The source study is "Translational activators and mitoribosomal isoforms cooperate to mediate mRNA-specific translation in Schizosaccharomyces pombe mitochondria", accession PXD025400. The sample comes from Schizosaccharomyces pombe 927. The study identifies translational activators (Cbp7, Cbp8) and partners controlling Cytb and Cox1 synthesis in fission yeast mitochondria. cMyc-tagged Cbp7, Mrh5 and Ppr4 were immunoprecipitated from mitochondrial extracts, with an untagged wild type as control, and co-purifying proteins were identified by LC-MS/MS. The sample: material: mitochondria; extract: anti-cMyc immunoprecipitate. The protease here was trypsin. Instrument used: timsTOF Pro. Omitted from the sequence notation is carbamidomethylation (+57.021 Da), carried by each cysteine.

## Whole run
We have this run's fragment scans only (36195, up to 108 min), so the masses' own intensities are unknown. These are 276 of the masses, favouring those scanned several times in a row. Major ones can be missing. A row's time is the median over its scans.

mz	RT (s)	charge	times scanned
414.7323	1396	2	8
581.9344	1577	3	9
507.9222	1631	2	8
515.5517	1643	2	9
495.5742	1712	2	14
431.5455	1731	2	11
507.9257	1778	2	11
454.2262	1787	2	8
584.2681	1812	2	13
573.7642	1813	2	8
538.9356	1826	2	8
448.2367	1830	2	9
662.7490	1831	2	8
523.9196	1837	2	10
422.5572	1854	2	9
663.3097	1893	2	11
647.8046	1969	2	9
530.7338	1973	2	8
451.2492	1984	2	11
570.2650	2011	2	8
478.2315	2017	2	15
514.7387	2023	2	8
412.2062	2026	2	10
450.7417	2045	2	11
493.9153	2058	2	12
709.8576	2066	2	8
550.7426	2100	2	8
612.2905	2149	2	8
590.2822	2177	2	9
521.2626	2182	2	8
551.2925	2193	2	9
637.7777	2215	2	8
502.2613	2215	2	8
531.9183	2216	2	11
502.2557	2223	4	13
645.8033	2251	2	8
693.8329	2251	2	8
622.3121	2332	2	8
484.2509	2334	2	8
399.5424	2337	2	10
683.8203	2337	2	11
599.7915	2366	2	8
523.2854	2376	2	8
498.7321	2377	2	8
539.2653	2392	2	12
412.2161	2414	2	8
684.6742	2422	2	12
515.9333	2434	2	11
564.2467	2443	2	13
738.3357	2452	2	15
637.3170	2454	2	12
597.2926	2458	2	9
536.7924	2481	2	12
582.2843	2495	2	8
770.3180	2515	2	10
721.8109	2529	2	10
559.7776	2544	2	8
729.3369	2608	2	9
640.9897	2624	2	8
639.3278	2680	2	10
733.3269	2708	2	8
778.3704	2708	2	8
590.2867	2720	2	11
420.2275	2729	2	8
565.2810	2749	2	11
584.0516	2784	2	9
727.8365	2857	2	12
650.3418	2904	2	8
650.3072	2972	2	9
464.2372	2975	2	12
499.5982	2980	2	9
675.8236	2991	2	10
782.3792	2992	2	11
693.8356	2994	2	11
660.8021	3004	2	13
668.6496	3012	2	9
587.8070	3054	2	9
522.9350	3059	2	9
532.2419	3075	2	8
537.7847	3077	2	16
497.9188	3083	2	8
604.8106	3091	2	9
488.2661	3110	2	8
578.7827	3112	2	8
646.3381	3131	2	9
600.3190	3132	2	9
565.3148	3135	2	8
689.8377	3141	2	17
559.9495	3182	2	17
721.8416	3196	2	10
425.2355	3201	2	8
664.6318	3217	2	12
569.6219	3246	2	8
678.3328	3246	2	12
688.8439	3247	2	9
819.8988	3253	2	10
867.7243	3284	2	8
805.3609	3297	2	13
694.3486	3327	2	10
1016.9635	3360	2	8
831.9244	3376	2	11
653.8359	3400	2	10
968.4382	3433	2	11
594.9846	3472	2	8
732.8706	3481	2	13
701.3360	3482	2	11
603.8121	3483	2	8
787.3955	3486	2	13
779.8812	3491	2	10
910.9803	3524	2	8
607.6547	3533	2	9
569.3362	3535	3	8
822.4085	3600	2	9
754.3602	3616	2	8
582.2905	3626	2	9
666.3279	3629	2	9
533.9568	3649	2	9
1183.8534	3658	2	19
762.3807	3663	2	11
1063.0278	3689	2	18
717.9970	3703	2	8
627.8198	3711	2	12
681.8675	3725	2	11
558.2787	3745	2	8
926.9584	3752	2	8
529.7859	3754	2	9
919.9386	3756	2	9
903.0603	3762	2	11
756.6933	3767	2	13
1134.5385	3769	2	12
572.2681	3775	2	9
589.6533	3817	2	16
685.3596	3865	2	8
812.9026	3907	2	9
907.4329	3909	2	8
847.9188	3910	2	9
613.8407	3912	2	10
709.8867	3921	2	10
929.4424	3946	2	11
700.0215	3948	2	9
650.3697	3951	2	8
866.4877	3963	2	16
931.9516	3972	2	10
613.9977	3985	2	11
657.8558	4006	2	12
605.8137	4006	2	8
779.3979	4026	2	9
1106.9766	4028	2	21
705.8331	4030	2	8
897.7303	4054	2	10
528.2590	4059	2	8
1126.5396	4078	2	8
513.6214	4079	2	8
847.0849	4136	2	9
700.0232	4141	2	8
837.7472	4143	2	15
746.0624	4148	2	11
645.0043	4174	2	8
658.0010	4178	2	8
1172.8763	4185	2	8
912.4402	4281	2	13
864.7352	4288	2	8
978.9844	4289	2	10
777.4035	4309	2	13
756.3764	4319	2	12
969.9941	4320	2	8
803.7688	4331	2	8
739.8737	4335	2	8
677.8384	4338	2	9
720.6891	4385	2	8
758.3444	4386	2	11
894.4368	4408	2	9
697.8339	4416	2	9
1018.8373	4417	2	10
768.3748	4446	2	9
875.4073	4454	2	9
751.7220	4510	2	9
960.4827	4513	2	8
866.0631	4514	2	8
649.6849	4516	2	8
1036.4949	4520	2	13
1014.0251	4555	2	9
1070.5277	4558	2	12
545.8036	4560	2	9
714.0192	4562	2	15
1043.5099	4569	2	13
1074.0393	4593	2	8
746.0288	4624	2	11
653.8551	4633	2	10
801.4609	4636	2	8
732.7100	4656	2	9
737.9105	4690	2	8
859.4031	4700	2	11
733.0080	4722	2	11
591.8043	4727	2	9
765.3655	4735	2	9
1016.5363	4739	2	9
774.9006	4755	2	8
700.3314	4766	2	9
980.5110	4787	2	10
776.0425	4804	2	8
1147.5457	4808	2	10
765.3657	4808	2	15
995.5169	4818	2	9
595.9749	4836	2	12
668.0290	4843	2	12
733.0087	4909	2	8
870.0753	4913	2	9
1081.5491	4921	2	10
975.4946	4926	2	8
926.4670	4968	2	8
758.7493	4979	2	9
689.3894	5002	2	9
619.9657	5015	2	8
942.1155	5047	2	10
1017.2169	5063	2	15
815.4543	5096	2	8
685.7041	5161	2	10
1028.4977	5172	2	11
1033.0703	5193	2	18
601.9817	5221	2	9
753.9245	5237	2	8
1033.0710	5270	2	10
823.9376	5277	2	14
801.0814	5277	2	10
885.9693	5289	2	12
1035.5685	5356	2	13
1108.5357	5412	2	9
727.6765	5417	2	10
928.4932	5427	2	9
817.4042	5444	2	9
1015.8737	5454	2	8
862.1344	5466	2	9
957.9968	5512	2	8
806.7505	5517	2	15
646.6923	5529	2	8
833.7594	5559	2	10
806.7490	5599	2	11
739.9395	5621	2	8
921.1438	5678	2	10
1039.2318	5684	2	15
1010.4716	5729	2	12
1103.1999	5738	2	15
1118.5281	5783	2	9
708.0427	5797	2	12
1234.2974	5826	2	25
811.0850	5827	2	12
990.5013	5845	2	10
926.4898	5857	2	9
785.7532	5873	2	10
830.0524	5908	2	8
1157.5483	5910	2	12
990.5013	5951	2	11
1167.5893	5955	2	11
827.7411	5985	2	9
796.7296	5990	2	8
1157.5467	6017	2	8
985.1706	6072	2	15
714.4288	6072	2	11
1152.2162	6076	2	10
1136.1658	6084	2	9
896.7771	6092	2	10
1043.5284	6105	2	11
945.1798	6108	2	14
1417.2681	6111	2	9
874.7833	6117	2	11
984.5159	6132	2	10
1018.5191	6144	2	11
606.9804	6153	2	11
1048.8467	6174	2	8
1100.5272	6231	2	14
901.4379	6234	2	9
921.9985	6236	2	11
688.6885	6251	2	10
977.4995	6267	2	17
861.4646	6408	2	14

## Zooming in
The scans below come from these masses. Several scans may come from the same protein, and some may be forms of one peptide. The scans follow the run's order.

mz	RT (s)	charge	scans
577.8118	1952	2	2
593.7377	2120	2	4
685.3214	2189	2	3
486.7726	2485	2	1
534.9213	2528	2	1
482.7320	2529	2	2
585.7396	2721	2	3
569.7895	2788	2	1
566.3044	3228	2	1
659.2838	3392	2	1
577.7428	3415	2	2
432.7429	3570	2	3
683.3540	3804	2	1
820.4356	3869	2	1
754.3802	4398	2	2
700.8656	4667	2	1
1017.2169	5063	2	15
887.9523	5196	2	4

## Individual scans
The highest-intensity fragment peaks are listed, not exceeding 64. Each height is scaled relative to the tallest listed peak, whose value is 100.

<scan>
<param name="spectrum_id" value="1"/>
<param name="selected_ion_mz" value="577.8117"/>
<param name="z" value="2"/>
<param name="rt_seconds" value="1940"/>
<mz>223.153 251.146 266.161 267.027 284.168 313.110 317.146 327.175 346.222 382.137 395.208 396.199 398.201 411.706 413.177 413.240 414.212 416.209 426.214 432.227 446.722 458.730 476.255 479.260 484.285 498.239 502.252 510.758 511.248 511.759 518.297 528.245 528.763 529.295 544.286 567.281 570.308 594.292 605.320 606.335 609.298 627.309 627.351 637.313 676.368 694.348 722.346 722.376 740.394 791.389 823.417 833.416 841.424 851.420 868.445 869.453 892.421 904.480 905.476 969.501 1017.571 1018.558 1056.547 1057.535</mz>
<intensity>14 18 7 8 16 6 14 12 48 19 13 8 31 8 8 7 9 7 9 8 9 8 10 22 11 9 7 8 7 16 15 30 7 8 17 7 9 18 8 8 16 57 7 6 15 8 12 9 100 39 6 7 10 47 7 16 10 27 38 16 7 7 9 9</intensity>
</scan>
Top candidate: HIIDASGQSVK (confidence 99%)
From: Protein psi1 (psi1, Q09912)
Labelled peaks: 223.153 a2 | 251.146 b2 | 346.222 b3-H2O | 396.199 y8²⁺ | 411.706 b8²⁺ | 413.240 IIDA internal | 479.260 b4 | 518.297 y5 | 605.320 y6 | 676.368 y7 | 694.348 b7 | 791.389 y8 | 892.421 b9-NH3 | 904.480 y9 | 1017.571 y10
Probably co-isolated: VSTQIVDEHK (2+, m/z 578.30): 529.295 b5 | 627.309 y5 | 740.394 y6 | 969.501 y8

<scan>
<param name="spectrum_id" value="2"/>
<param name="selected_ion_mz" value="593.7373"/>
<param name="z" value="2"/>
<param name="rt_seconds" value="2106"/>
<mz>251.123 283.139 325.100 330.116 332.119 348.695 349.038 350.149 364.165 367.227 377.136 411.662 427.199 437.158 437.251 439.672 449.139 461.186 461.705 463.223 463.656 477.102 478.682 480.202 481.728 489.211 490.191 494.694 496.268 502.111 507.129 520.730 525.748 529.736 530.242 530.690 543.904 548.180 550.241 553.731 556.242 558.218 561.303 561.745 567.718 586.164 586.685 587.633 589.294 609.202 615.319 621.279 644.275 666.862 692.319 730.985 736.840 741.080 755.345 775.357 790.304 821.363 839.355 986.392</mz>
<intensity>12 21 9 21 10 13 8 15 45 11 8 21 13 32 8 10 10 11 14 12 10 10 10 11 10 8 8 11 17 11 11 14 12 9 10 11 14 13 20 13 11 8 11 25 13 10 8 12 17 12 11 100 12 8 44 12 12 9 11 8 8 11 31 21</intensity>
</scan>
Top candidate: EAM[+15.9949]M[+15.9949]AAWCGK (confidence 99%)
From: Dihydrolipoyl dehydrogenase, mitochondrial (dld1, O00087)
Labelled peaks: 330.116 b3-H2O | 364.165 y3 | 548.180 b5-H2O | 550.241 y4 | 621.279 y5 | 692.319 y6 | 775.357 y7-CH4SO | 839.355 y7 | 986.392 y8

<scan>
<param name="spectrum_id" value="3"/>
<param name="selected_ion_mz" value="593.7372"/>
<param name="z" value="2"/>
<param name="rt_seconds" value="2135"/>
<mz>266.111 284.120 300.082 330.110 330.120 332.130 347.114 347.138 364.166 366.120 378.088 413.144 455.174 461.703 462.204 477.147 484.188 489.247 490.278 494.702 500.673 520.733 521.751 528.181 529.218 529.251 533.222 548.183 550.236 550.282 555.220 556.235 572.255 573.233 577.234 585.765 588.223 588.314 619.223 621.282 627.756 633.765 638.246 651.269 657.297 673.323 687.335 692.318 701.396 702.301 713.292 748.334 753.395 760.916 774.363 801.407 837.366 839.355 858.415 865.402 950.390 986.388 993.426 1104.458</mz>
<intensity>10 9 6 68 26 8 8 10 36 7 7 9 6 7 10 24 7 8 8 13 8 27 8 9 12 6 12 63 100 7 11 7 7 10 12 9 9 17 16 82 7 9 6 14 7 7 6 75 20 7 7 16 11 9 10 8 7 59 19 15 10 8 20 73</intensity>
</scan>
The same precursor as scan 2 and at about the same time. Recurring here: that scan's y3, y5, y6, y7 and y8.
Top candidate: EAM[+15.9949]M[+15.9949]AAWCGK (confidence 99%)
From: Dihydrolipoyl dehydrogenase, mitochondrial (dld1, O00087)
Labelled peaks: 330.110 b3-H2O | 347.138 y3-NH3 | 364.166 y3 | 477.147 b4-H2O | 529.218 y9²⁺ | 533.222 y4-NH3 | 548.183 b5-H2O | 573.233 b6-CH4SO | 619.223 b6-H2O | 621.282 y5 | 692.318 y6 | 839.355 y7 | 986.388 y8 | 993.426 y9-CH4SO

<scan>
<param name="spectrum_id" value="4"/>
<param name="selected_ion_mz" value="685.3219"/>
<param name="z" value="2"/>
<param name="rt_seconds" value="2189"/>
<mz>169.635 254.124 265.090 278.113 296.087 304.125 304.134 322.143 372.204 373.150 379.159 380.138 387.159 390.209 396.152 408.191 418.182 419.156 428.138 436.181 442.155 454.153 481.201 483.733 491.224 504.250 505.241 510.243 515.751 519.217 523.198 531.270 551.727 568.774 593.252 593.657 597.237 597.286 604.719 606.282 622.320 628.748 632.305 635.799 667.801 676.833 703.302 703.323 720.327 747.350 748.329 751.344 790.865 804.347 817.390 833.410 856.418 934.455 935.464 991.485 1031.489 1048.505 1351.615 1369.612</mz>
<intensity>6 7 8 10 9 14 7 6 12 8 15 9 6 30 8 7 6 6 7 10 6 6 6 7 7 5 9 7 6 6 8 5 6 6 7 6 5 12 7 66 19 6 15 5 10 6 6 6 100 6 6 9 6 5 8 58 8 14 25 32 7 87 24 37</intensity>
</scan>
Top candidate: TGYGGTLNTDQSR (confidence 99%)
From: Rsm22-cox11 tandem protein 1, mitochondrial (cox1101, Q9UTM2) (or a close relative)
Labelled peaks: 278.113 GYG internal | 304.125 b3-H2O | 322.143 b3 | 372.204 y3-H2O | 379.159 b4 | 390.209 y3 | 436.181 b5 | 505.241 y4 | 515.751 y10-H2O²⁺ | 519.217 b6-H2O | 597.286 y11-H2O²⁺ | 606.282 y5 | 632.305 b7-H2O | 703.302 y6-NH3 | 720.327 y6 | 833.410 y7 | 934.455 y8 | 991.485 y9 | 1031.489 y10-NH3 | 1048.505 y10

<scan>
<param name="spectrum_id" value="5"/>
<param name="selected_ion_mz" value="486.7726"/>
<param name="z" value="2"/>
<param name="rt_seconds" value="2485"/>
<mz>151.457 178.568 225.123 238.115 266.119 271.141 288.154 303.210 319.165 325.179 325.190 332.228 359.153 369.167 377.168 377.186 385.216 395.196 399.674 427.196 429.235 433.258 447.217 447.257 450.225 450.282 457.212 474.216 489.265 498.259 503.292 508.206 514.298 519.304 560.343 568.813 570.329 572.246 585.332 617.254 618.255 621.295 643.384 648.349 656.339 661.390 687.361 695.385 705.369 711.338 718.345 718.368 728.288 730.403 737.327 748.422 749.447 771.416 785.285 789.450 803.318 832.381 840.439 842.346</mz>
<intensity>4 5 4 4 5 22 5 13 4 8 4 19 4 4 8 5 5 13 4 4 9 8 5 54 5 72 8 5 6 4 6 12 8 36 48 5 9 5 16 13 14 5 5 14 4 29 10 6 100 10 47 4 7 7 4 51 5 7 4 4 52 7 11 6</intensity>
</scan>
Top candidate: [-17.0265]-QISTIDGKK (confidence 99%)
From: Protein psi1 (psi1, Q09912)
Labelled peaks: 225.123 b2 | 332.228 y3 | 395.196 b4-H2O | 447.257 y4 | 560.343 y5 | 643.384 y6-H2O | 661.390 y6 | 748.422 y7

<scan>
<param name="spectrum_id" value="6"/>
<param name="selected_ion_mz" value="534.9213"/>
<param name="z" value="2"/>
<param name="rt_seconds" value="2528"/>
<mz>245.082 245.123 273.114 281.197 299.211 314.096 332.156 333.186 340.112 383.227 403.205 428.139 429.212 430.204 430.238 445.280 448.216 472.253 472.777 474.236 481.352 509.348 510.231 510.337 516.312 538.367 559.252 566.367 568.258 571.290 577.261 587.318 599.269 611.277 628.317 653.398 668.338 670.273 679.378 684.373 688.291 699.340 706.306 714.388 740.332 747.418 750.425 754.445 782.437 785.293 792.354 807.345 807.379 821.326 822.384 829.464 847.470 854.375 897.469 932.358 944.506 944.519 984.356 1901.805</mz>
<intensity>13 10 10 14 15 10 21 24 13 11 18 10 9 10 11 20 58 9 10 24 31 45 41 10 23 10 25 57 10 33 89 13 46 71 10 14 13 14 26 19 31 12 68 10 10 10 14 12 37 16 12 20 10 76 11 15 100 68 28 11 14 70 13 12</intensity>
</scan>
Top candidate: no confident match

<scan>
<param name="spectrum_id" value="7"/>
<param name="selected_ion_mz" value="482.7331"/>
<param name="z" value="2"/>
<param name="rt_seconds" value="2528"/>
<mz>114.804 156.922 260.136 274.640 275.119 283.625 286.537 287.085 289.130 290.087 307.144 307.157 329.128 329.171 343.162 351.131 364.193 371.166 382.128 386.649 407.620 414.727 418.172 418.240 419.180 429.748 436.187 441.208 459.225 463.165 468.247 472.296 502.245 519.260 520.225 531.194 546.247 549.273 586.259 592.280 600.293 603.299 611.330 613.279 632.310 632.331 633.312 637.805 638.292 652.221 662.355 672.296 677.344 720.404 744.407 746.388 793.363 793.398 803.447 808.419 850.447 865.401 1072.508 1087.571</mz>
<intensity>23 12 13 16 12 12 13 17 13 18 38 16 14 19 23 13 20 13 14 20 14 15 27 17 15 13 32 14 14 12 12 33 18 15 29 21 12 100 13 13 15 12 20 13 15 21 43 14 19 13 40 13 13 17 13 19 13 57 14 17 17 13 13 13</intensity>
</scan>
Top candidate: GNMIIECK (confidence 99%)
From: Protein psi1 (psi1, Q09912)
Labelled peaks: 275.119 a3 | 307.144 y2 | 418.172 y3-H2O | 436.187 y3 | 549.273 y4 | 662.355 y5 | 793.398 y6

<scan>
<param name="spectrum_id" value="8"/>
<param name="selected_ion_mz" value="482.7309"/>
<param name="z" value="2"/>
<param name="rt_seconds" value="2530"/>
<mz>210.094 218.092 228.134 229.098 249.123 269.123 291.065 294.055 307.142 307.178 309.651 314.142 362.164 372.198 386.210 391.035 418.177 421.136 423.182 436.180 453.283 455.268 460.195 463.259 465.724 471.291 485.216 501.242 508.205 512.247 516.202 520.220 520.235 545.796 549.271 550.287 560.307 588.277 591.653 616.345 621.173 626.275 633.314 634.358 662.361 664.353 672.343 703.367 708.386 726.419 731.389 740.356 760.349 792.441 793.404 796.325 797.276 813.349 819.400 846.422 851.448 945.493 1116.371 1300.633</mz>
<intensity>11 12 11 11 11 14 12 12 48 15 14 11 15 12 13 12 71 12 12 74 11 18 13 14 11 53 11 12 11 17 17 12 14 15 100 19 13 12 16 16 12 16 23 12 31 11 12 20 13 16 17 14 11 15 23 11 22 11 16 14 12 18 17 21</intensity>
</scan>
Same precursor as scan 7 and at about the same time. Recurring here: scan 7's y2, y3, y4, y5 and y6.
Top candidate: GNMIIECK (confidence 99%)
From: Protein psi1 (psi1, Q09912)
Labelled peaks: 307.142 y2 | 418.177 y3-H2O | 436.180 y3 | 512.247 b5-NH3 | 549.271 y4 | 662.361 y5 | 793.404 y6

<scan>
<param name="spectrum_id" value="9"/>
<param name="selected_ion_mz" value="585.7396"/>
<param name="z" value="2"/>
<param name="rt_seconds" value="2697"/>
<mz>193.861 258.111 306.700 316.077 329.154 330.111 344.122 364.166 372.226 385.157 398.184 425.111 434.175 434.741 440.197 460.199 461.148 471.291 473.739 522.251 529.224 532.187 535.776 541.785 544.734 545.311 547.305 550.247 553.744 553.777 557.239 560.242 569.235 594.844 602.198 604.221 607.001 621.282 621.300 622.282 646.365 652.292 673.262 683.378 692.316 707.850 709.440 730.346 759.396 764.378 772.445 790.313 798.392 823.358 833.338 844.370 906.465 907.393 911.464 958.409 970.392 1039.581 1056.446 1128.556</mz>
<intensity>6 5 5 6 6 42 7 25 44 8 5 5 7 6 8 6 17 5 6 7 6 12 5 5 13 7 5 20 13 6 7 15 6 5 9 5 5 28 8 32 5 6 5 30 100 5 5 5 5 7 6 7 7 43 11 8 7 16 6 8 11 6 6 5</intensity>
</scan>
Relative to scan 3, the neutral mass is about 16.00 Da lighter. Shared peaks include that scan's y3, y5 and y6. Moved by the same mass: that scan's y7 to 823.358, y8 to 970.392.
Top candidate: EAM[+15.9949]MAAWCGK (confidence 99%)
From: Dihydrolipoyl dehydrogenase, mitochondrial (dld1, O00087)
Labelled peaks: 330.111 b3-H2O | 364.166 y3 | 460.199 MAAW internal | 461.148 b4-H2O | 532.187 b5-H2O | 550.247 y4 | 553.744 p-CH4SO²⁺ | 557.239 b6-CH4SO | 621.282 y5 | 692.316 y6 | 823.358 y7 | 970.392 y8

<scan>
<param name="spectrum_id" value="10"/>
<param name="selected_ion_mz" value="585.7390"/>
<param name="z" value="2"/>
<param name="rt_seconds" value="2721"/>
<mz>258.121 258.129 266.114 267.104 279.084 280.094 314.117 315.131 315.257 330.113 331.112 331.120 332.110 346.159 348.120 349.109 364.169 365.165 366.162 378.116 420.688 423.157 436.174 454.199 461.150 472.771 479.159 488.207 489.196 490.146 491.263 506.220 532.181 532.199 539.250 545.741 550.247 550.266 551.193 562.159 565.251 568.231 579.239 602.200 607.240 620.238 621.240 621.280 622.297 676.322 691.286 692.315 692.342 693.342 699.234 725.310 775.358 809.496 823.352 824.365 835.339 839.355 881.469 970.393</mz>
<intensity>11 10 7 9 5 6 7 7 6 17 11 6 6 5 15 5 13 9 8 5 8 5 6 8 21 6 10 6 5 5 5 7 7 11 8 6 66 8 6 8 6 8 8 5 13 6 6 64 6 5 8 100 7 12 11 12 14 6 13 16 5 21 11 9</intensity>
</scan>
The same precursor as scan 9 and at about the same time. The peaks in common include scan 9's y3, y4, y5, y6, y7 and y8.
Top candidate: EAM[+15.9949]MAAWCGK (confidence 95%)
From: Dihydrolipoyl dehydrogenase, mitochondrial (dld1, O00087)
Labelled peaks: 258.121 AW internal | 279.084 M[+15.9949]M internal | 330.113 b3-H2O | 348.120 b3 | 364.169 y3 | 461.150 b4-H2O | 479.159 b4 | 532.181 b5-H2O | 550.247 y4 | 621.240 b6 | 621.280 y5 | 692.315 y6 | 823.352 y7 | 970.393 y8

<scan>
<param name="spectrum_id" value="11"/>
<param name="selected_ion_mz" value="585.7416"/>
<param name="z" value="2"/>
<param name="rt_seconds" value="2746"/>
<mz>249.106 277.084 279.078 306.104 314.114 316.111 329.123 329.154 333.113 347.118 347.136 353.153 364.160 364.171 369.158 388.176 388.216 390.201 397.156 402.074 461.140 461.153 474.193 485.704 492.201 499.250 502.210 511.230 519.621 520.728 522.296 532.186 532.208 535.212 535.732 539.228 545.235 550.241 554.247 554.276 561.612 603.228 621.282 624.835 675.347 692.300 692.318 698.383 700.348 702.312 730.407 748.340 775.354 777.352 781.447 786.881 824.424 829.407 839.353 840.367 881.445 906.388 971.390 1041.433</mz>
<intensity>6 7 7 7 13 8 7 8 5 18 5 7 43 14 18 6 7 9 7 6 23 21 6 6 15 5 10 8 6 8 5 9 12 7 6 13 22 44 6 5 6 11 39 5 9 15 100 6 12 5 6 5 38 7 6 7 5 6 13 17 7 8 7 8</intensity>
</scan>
The same precursor as scan 9. A modification may sit on another residue here, which would move the fragments between the two sites. The peaks in common include scan 9's y3, y4, y5 and y6.
Top candidate: EAMM[+15.9949]AAWCGK (confidence 99%)
From: Dihydrolipoyl dehydrogenase, mitochondrial (dld1, O00087)
Labelled peaks: 314.114 b3-H2O | 347.136 y3-NH3 | 364.160 y3 | 461.153 b4-H2O | 485.704 y8²⁺ | 532.186 b5-H2O | 550.241 y4 | 603.228 b6-H2O | 621.282 y5 | 692.318 y6 | 775.354 y7-CH4SO | 839.353 y7 | 1041.433 y9

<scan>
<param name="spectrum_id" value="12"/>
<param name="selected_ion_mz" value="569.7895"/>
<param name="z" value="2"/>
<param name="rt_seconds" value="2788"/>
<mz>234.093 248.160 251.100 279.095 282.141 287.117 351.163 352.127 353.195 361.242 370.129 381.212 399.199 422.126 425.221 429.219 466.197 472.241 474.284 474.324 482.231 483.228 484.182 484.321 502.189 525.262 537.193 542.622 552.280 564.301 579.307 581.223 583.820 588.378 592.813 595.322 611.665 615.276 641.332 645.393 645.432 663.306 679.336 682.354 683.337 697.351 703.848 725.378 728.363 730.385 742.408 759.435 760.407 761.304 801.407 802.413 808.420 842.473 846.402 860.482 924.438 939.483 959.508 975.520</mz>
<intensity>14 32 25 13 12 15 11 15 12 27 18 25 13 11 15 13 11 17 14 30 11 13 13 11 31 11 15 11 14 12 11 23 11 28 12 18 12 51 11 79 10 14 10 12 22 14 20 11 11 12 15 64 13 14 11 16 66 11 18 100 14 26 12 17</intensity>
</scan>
Top candidate: YDTNGNLLTK (confidence 99%)
From: Rsm22-cox11 tandem protein 1, mitochondrial (cox1101, Q9UTM2) (or a close relative)
Labelled peaks: 248.160 y2 | 251.100 a2 | 279.095 b2 | 361.242 y3 | 399.199 NGNL internal | 474.324 y4 | 588.378 y5 | 645.393 y6 | 742.408 y7-NH3 | 759.435 y7 | 761.304 b7-NH3 | 842.473 y8-H2O | 860.482 y8 | 975.520 y9

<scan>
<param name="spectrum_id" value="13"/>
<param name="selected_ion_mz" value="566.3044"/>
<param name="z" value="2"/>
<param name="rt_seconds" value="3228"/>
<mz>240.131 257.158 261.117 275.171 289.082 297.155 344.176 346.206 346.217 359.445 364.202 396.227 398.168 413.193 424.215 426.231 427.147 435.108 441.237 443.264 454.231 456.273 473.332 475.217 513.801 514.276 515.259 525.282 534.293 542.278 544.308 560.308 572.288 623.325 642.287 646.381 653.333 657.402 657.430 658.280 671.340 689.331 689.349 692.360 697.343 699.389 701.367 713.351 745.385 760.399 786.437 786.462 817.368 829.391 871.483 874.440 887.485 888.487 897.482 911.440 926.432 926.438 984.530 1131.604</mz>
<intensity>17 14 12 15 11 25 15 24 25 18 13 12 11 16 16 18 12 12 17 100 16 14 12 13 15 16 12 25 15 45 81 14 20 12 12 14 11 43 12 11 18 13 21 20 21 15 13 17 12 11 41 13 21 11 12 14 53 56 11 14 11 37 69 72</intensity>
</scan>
Top candidate: FPTELTPAQK (confidence 99%)
From: Protein psi1 (psi1, Q09912)
Labelled peaks: 275.171 y2 | 297.155 PAQ internal | 346.206 y3 | 426.231 y4-NH3 | 441.237 PTEL internal | 443.264 y4 | 475.217 b4 | 542.278 PTELT internal | 544.308 y5 | 657.402 y6 | 671.340 b6-H2O | 689.349 b6 | 786.437 y7 | 887.485 y8 | 888.487 y8 13C | 984.530 y9 | 1131.604 p

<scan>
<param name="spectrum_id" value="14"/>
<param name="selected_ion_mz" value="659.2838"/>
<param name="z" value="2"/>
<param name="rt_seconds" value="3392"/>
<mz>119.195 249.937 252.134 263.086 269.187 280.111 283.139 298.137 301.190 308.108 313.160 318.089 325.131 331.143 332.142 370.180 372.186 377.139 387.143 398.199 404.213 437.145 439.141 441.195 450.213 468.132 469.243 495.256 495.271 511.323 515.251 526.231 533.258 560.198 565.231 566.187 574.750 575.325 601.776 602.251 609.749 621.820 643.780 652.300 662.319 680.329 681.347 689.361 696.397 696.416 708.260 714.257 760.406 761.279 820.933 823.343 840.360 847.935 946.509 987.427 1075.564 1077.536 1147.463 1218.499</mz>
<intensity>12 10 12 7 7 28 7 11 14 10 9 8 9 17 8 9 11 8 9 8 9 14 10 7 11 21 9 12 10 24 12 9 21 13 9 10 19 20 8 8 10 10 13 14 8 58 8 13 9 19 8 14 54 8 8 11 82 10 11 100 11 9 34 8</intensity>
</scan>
Top candidate: VACFCFEEQK (confidence 99%)
From: Rsm22-cox11 tandem protein 1, mitochondrial (cox1101, Q9UTM2) (or a close relative)
Labelled peaks: 331.143 b3 | 404.213 y3 | 515.251 y4-H2O | 533.258 y4 | 565.231 y8-H2O²⁺ | 609.749 y9²⁺ | 662.319 y5-H2O | 680.329 y5 | 823.343 y6-NH3 | 840.360 y6 | 987.427 y7 | 1147.463 y8 | 1218.499 y9

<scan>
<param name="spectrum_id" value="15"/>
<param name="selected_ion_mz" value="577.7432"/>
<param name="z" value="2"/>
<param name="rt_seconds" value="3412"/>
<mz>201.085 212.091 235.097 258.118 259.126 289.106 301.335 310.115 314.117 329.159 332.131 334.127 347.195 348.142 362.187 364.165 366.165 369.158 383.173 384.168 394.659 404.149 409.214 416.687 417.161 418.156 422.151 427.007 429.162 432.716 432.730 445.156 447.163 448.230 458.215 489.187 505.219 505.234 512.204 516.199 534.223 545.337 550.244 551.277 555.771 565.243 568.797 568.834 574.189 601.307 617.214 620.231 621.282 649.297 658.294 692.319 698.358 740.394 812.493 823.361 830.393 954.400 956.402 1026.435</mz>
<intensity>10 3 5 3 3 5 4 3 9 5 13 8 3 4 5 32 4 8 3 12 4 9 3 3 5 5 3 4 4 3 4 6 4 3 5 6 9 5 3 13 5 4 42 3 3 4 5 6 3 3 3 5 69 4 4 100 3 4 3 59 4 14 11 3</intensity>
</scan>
Compared with scan 10, the neutral mass is about 15.99 Da lighter. The peaks in common include scan 10's y3, y4, y5, y6 and y7. Moved by the same mass: that scan's b3 to 332.131, y8 to 954.400.
Top candidate: EAMMAAWCGK (confidence 99%)
From: Dihydrolipoyl dehydrogenase, mitochondrial (dld1, O00087)
Labelled peaks: 201.085 b2 | 314.117 b3-H2O | 329.159 AAW internal | 332.131 b3 | 334.127 AMM internal | 364.165 y3 | 418.156 AWC internal | 445.156 b4-H2O | 516.199 b5-H2O | 550.244 y4 | 621.282 y5 | 692.319 y6 | 823.361 y7 | 954.400 y8

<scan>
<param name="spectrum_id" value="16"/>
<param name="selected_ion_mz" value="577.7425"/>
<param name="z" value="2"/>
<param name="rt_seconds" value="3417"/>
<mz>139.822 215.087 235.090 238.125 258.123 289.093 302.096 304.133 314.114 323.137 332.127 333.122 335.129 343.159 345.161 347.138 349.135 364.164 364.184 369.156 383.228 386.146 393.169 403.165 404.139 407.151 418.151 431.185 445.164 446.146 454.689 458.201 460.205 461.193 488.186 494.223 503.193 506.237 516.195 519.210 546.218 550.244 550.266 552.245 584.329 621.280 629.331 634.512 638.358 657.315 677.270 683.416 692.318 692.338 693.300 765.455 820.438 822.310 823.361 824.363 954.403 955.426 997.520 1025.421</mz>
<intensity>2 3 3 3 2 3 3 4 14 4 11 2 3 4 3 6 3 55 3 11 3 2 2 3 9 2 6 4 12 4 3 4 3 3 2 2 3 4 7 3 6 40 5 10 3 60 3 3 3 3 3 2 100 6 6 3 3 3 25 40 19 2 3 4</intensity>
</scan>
The same precursor as scan 15 and at about the same time. Shared peaks include that scan's b3, y3, y4, y5, y6, y7 and y8.
Top candidate: EAMMAAWCGK (confidence 99%)
From: Dihydrolipoyl dehydrogenase, mitochondrial (dld1, O00087)
Labelled peaks: 258.123 AW internal | 304.133 a3 | 314.114 b3-H2O | 332.127 b3 | 347.138 y3-NH3 | 364.164 y3 | 404.139 WCG internal | 418.151 AWC internal | 516.195 b5-H2O | 550.244 y4 | 621.280 y5 | 692.318 y6 | 823.361 y7 | 954.403 y8

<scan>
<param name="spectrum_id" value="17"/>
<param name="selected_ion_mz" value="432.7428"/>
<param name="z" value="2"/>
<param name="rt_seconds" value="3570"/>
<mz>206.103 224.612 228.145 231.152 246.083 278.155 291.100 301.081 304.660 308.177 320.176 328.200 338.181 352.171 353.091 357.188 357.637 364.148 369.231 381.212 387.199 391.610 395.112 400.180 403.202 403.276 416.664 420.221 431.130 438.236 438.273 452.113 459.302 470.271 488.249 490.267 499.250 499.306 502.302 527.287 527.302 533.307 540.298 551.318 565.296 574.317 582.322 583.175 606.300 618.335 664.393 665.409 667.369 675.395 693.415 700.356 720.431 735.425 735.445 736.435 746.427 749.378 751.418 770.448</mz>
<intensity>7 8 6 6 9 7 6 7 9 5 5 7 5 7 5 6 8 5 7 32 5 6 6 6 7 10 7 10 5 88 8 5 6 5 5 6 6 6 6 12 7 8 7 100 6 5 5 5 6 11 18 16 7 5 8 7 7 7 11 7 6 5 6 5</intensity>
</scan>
Top candidate: EALLGFSK (confidence 99%)
From: Protein psi1 (psi1, Q09912)
Labelled peaks: 381.212 y3 | 420.221 y4-H2O | 438.236 y4 | 533.307 y5-H2O | 551.318 y5 | 664.393 y6 | 700.356 b7-H2O | 735.445 y7

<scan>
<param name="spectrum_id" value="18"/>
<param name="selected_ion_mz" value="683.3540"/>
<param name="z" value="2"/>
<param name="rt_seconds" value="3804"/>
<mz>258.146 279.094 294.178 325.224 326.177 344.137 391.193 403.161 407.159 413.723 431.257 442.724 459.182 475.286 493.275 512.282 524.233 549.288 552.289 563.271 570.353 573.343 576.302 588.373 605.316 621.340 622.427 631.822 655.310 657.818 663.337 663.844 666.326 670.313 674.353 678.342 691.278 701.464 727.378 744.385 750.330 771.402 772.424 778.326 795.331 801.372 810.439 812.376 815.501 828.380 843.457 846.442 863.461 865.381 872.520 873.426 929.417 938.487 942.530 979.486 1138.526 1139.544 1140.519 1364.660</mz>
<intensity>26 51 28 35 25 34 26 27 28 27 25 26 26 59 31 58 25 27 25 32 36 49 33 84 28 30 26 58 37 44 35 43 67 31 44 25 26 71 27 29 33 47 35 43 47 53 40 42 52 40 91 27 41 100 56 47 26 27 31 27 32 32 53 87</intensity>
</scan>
Against scan 12, the neutral mass is about 227.13 Da heavier. The peaks in common include scan 12's b2. Shifted by that mass: scan 12's y2 to 475.286 (y4 here), y3 to 588.373 (y5 here), y4 to 701.464 (y6 here), y5 to 815.501 (y7 here), y6 to 872.520 (y8 here).
Top candidate: YDTNGNLLTKLN (confidence 99%)
From: Rsm22-cox11 tandem protein 1, mitochondrial (cox1101, Q9UTM2) (or a close relative)
Labelled peaks: 279.094 b2 | 475.286 y4 | 570.353 y5-H2O | 588.373 y5 | 674.353 p-H2O²⁺ | 701.464 y6 | 778.326 b7 | 815.501 y7 | 872.520 y8 | 873.426 b8-H2O

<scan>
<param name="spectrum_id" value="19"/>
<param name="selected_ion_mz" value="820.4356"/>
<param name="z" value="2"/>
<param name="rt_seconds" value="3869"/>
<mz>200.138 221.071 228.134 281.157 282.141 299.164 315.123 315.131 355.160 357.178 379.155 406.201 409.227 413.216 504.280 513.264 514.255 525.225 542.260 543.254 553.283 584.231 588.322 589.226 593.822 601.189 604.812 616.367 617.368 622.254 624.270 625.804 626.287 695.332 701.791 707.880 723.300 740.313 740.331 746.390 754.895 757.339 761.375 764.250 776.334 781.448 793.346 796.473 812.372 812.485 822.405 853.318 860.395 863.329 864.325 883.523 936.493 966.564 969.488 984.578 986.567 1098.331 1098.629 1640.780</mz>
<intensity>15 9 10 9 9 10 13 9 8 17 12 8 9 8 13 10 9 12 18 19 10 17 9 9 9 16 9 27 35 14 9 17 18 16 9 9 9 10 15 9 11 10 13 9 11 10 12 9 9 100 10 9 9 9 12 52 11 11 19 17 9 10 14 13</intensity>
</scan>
Top candidate: NLANENTAPVIENLK (confidence 99%)
From: Transcription factor prr1 (prr1, O14283)
Labelled peaks: 200.138 a2 | 228.134 b2 | 281.157 b3-H2O | 282.141 b3-NH3 | 315.131 ANE internal | 357.178 IEN internal | 413.216 b4 | 525.225 b5-NH3 | 542.260 b5 | 616.367 y5 | 740.313 b7-NH3 | 754.895 y14-NH3²⁺ | 757.339 b7 | 812.485 y7 | 883.523 y8 | 966.564 y9-H2O | 984.578 y9 | 1098.629 y10

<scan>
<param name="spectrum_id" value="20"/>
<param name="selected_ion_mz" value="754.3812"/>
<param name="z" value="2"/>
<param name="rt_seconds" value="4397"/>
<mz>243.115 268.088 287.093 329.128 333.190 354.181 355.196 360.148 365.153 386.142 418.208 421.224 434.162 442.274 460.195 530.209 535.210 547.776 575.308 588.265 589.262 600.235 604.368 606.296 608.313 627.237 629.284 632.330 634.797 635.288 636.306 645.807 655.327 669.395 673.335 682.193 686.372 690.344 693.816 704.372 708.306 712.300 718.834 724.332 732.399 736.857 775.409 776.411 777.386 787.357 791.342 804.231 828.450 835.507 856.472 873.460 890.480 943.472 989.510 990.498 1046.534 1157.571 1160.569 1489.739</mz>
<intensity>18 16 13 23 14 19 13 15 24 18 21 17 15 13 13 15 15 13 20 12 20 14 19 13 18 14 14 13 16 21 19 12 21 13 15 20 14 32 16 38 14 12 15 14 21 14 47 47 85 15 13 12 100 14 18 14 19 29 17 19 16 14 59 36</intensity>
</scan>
Top candidate: VTFNGDVAGNLSWK (confidence 90%)
From: Rsm22-cox11 tandem protein 1, mitochondrial (cox1101, Q9UTM2) (or a close relative)
Labelled peaks: 333.190 y2 | 645.807 y12-NH3²⁺ | 686.372 y6-H2O | 704.372 y6 | 775.409 y7 | 787.357 b8-NH3 | 856.472 y8-H2O | 989.510 y9 | 1046.534 y10 | 1157.571 b12-H2O | 1160.569 y11

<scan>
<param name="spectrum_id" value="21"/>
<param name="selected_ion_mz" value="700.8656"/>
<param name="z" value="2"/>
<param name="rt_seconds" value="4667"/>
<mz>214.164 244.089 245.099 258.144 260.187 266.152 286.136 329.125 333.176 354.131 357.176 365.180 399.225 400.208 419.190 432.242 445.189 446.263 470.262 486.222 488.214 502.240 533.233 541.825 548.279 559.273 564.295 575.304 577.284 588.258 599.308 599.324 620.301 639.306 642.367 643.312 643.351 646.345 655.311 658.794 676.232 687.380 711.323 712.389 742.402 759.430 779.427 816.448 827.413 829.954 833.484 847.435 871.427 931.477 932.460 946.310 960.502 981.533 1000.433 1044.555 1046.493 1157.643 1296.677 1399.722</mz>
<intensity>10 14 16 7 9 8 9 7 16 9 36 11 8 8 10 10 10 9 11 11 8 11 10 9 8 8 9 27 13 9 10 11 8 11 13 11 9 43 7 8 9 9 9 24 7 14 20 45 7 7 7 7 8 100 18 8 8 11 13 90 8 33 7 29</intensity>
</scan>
Top candidate: NEIIDGLAEIGEK (confidence 99%)
From: Probable glutamine--fructose-6-phosphate aminotransferase [isomerizing] (SPBC12C2.11, Q09740)
Labelled peaks: 244.089 b2 | 258.144 y2-H2O | 333.176 y3 | 357.176 b3 | 399.225 IIDG internal | 400.208 y8-NH3²⁺ | 446.263 y4 | 470.262 b4 | 575.304 y5 | 646.345 y6 | 742.402 y7-NH3 | 759.430 y7 | 816.448 y8 | 931.477 y9 | 1044.555 y10 | 1157.643 y11

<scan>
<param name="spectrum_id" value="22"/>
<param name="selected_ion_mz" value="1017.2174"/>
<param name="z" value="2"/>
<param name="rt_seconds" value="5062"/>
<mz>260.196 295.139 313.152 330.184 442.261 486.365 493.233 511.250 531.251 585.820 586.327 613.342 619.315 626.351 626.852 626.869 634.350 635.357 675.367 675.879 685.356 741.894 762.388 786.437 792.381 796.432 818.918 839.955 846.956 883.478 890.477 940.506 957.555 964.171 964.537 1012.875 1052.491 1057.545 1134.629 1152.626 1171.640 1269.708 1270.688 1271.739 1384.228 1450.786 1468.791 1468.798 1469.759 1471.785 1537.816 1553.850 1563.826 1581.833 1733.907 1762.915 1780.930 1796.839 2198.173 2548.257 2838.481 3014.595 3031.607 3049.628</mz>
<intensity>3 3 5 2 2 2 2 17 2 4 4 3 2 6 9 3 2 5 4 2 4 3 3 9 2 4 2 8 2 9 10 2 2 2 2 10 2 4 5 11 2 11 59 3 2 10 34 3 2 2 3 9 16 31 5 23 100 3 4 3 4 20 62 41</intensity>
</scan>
Top candidate: unknown

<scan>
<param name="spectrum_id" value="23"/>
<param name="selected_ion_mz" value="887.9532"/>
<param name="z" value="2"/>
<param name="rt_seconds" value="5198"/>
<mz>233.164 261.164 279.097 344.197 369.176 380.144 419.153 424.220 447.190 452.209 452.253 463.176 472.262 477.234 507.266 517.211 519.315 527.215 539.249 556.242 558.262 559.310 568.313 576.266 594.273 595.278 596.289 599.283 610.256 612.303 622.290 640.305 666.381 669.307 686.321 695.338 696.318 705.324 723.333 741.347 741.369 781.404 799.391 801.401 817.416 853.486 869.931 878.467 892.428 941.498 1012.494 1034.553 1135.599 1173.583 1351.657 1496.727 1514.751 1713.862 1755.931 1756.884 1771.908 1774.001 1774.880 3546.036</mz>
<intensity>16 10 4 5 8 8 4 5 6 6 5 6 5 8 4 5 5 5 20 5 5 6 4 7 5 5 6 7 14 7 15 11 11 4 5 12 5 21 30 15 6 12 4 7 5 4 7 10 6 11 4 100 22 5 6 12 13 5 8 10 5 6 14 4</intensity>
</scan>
Top candidate: FIYDTTPGVDFTSLAK (confidence 99%)
From: Probable glutamine--fructose-6-phosphate aminotransferase [isomerizing] (SPBC12C2.11, Q09740)
Labelled peaks: 233.164 a2 | 261.164 b2 | 279.097 YD internal | 369.176 PGVD internal | 380.144 YDT internal | 424.220 b3 | 519.315 y5 | 539.249 b4 | 568.313 y11²⁺ | 612.303 a5 | 622.290 b5-H2O | 640.305 b5 | 666.381 y6 | 723.333 b6-H2O | 741.347 b6 | 781.404 y7 | 1034.553 y10 | 1135.599 y11 | 1351.657 y13 | 1496.727 y14-H2O | 1514.751 y14

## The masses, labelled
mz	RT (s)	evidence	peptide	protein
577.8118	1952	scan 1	HIIDASGQSVK	psi1
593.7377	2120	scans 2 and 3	EAM[+15.9949]M[+15.9949]AAWCGK	dld1
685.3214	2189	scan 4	TGYGGTLNTDQSR	cox1101 (or a close relative)
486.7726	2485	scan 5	[-17.0265]-QISTIDGKK	psi1
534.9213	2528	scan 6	unknown	-
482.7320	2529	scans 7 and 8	GNMIIECK	psi1
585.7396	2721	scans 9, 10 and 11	EAMM[+15.9949]AAWCGK	dld1
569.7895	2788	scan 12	YDTNGNLLTK	cox1101 (or a close relative)
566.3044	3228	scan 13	FPTELTPAQK	psi1
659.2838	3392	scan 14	VACFCFEEQK	cox1101 (or a close relative)
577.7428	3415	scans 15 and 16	EAMMAAWCGK	dld1
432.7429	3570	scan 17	EALLGFSK	psi1
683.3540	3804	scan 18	YDTNGNLLTKLN	cox1101 (or a close relative)
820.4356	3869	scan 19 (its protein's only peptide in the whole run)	NLANENTAPVIENLK	prr1 (rests on one peptide)
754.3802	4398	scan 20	VTFNGDVAGNLSWK	cox1101 (or a close relative)
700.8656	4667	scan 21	NEIIDGLAEIGEK	SPBC12C2.11
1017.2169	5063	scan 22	unknown	-
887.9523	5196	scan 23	FIYDTTPGVDFTSLAK	SPBC12C2.11

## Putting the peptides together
- Scans 1, 5, 7, 8, 13 and 17: 5 peptides of Protein psi1 (psi1, Q09912). These scans cover residues 231-241, 306-322, 354-361 and 364-373 of its 379 residues.
- Scans 4, 12, 14, 18 and 20: 5 peptides of Rsm22-cox11 tandem protein 1, mitochondrial (cox1101, Q9UTM2). These scans cover residues 599-611, 628-641, 691-700 and 742-753 of its 753 residues. Each could also come from a close relative.
- Scans 21 and 23: 2 peptides of Probable glutamine--fructose-6-phosphate aminotransferase [isomerizing] (SPBC12C2.11, Q09740). These scans cover residues 150-165 and 520-532 of its 696 residues.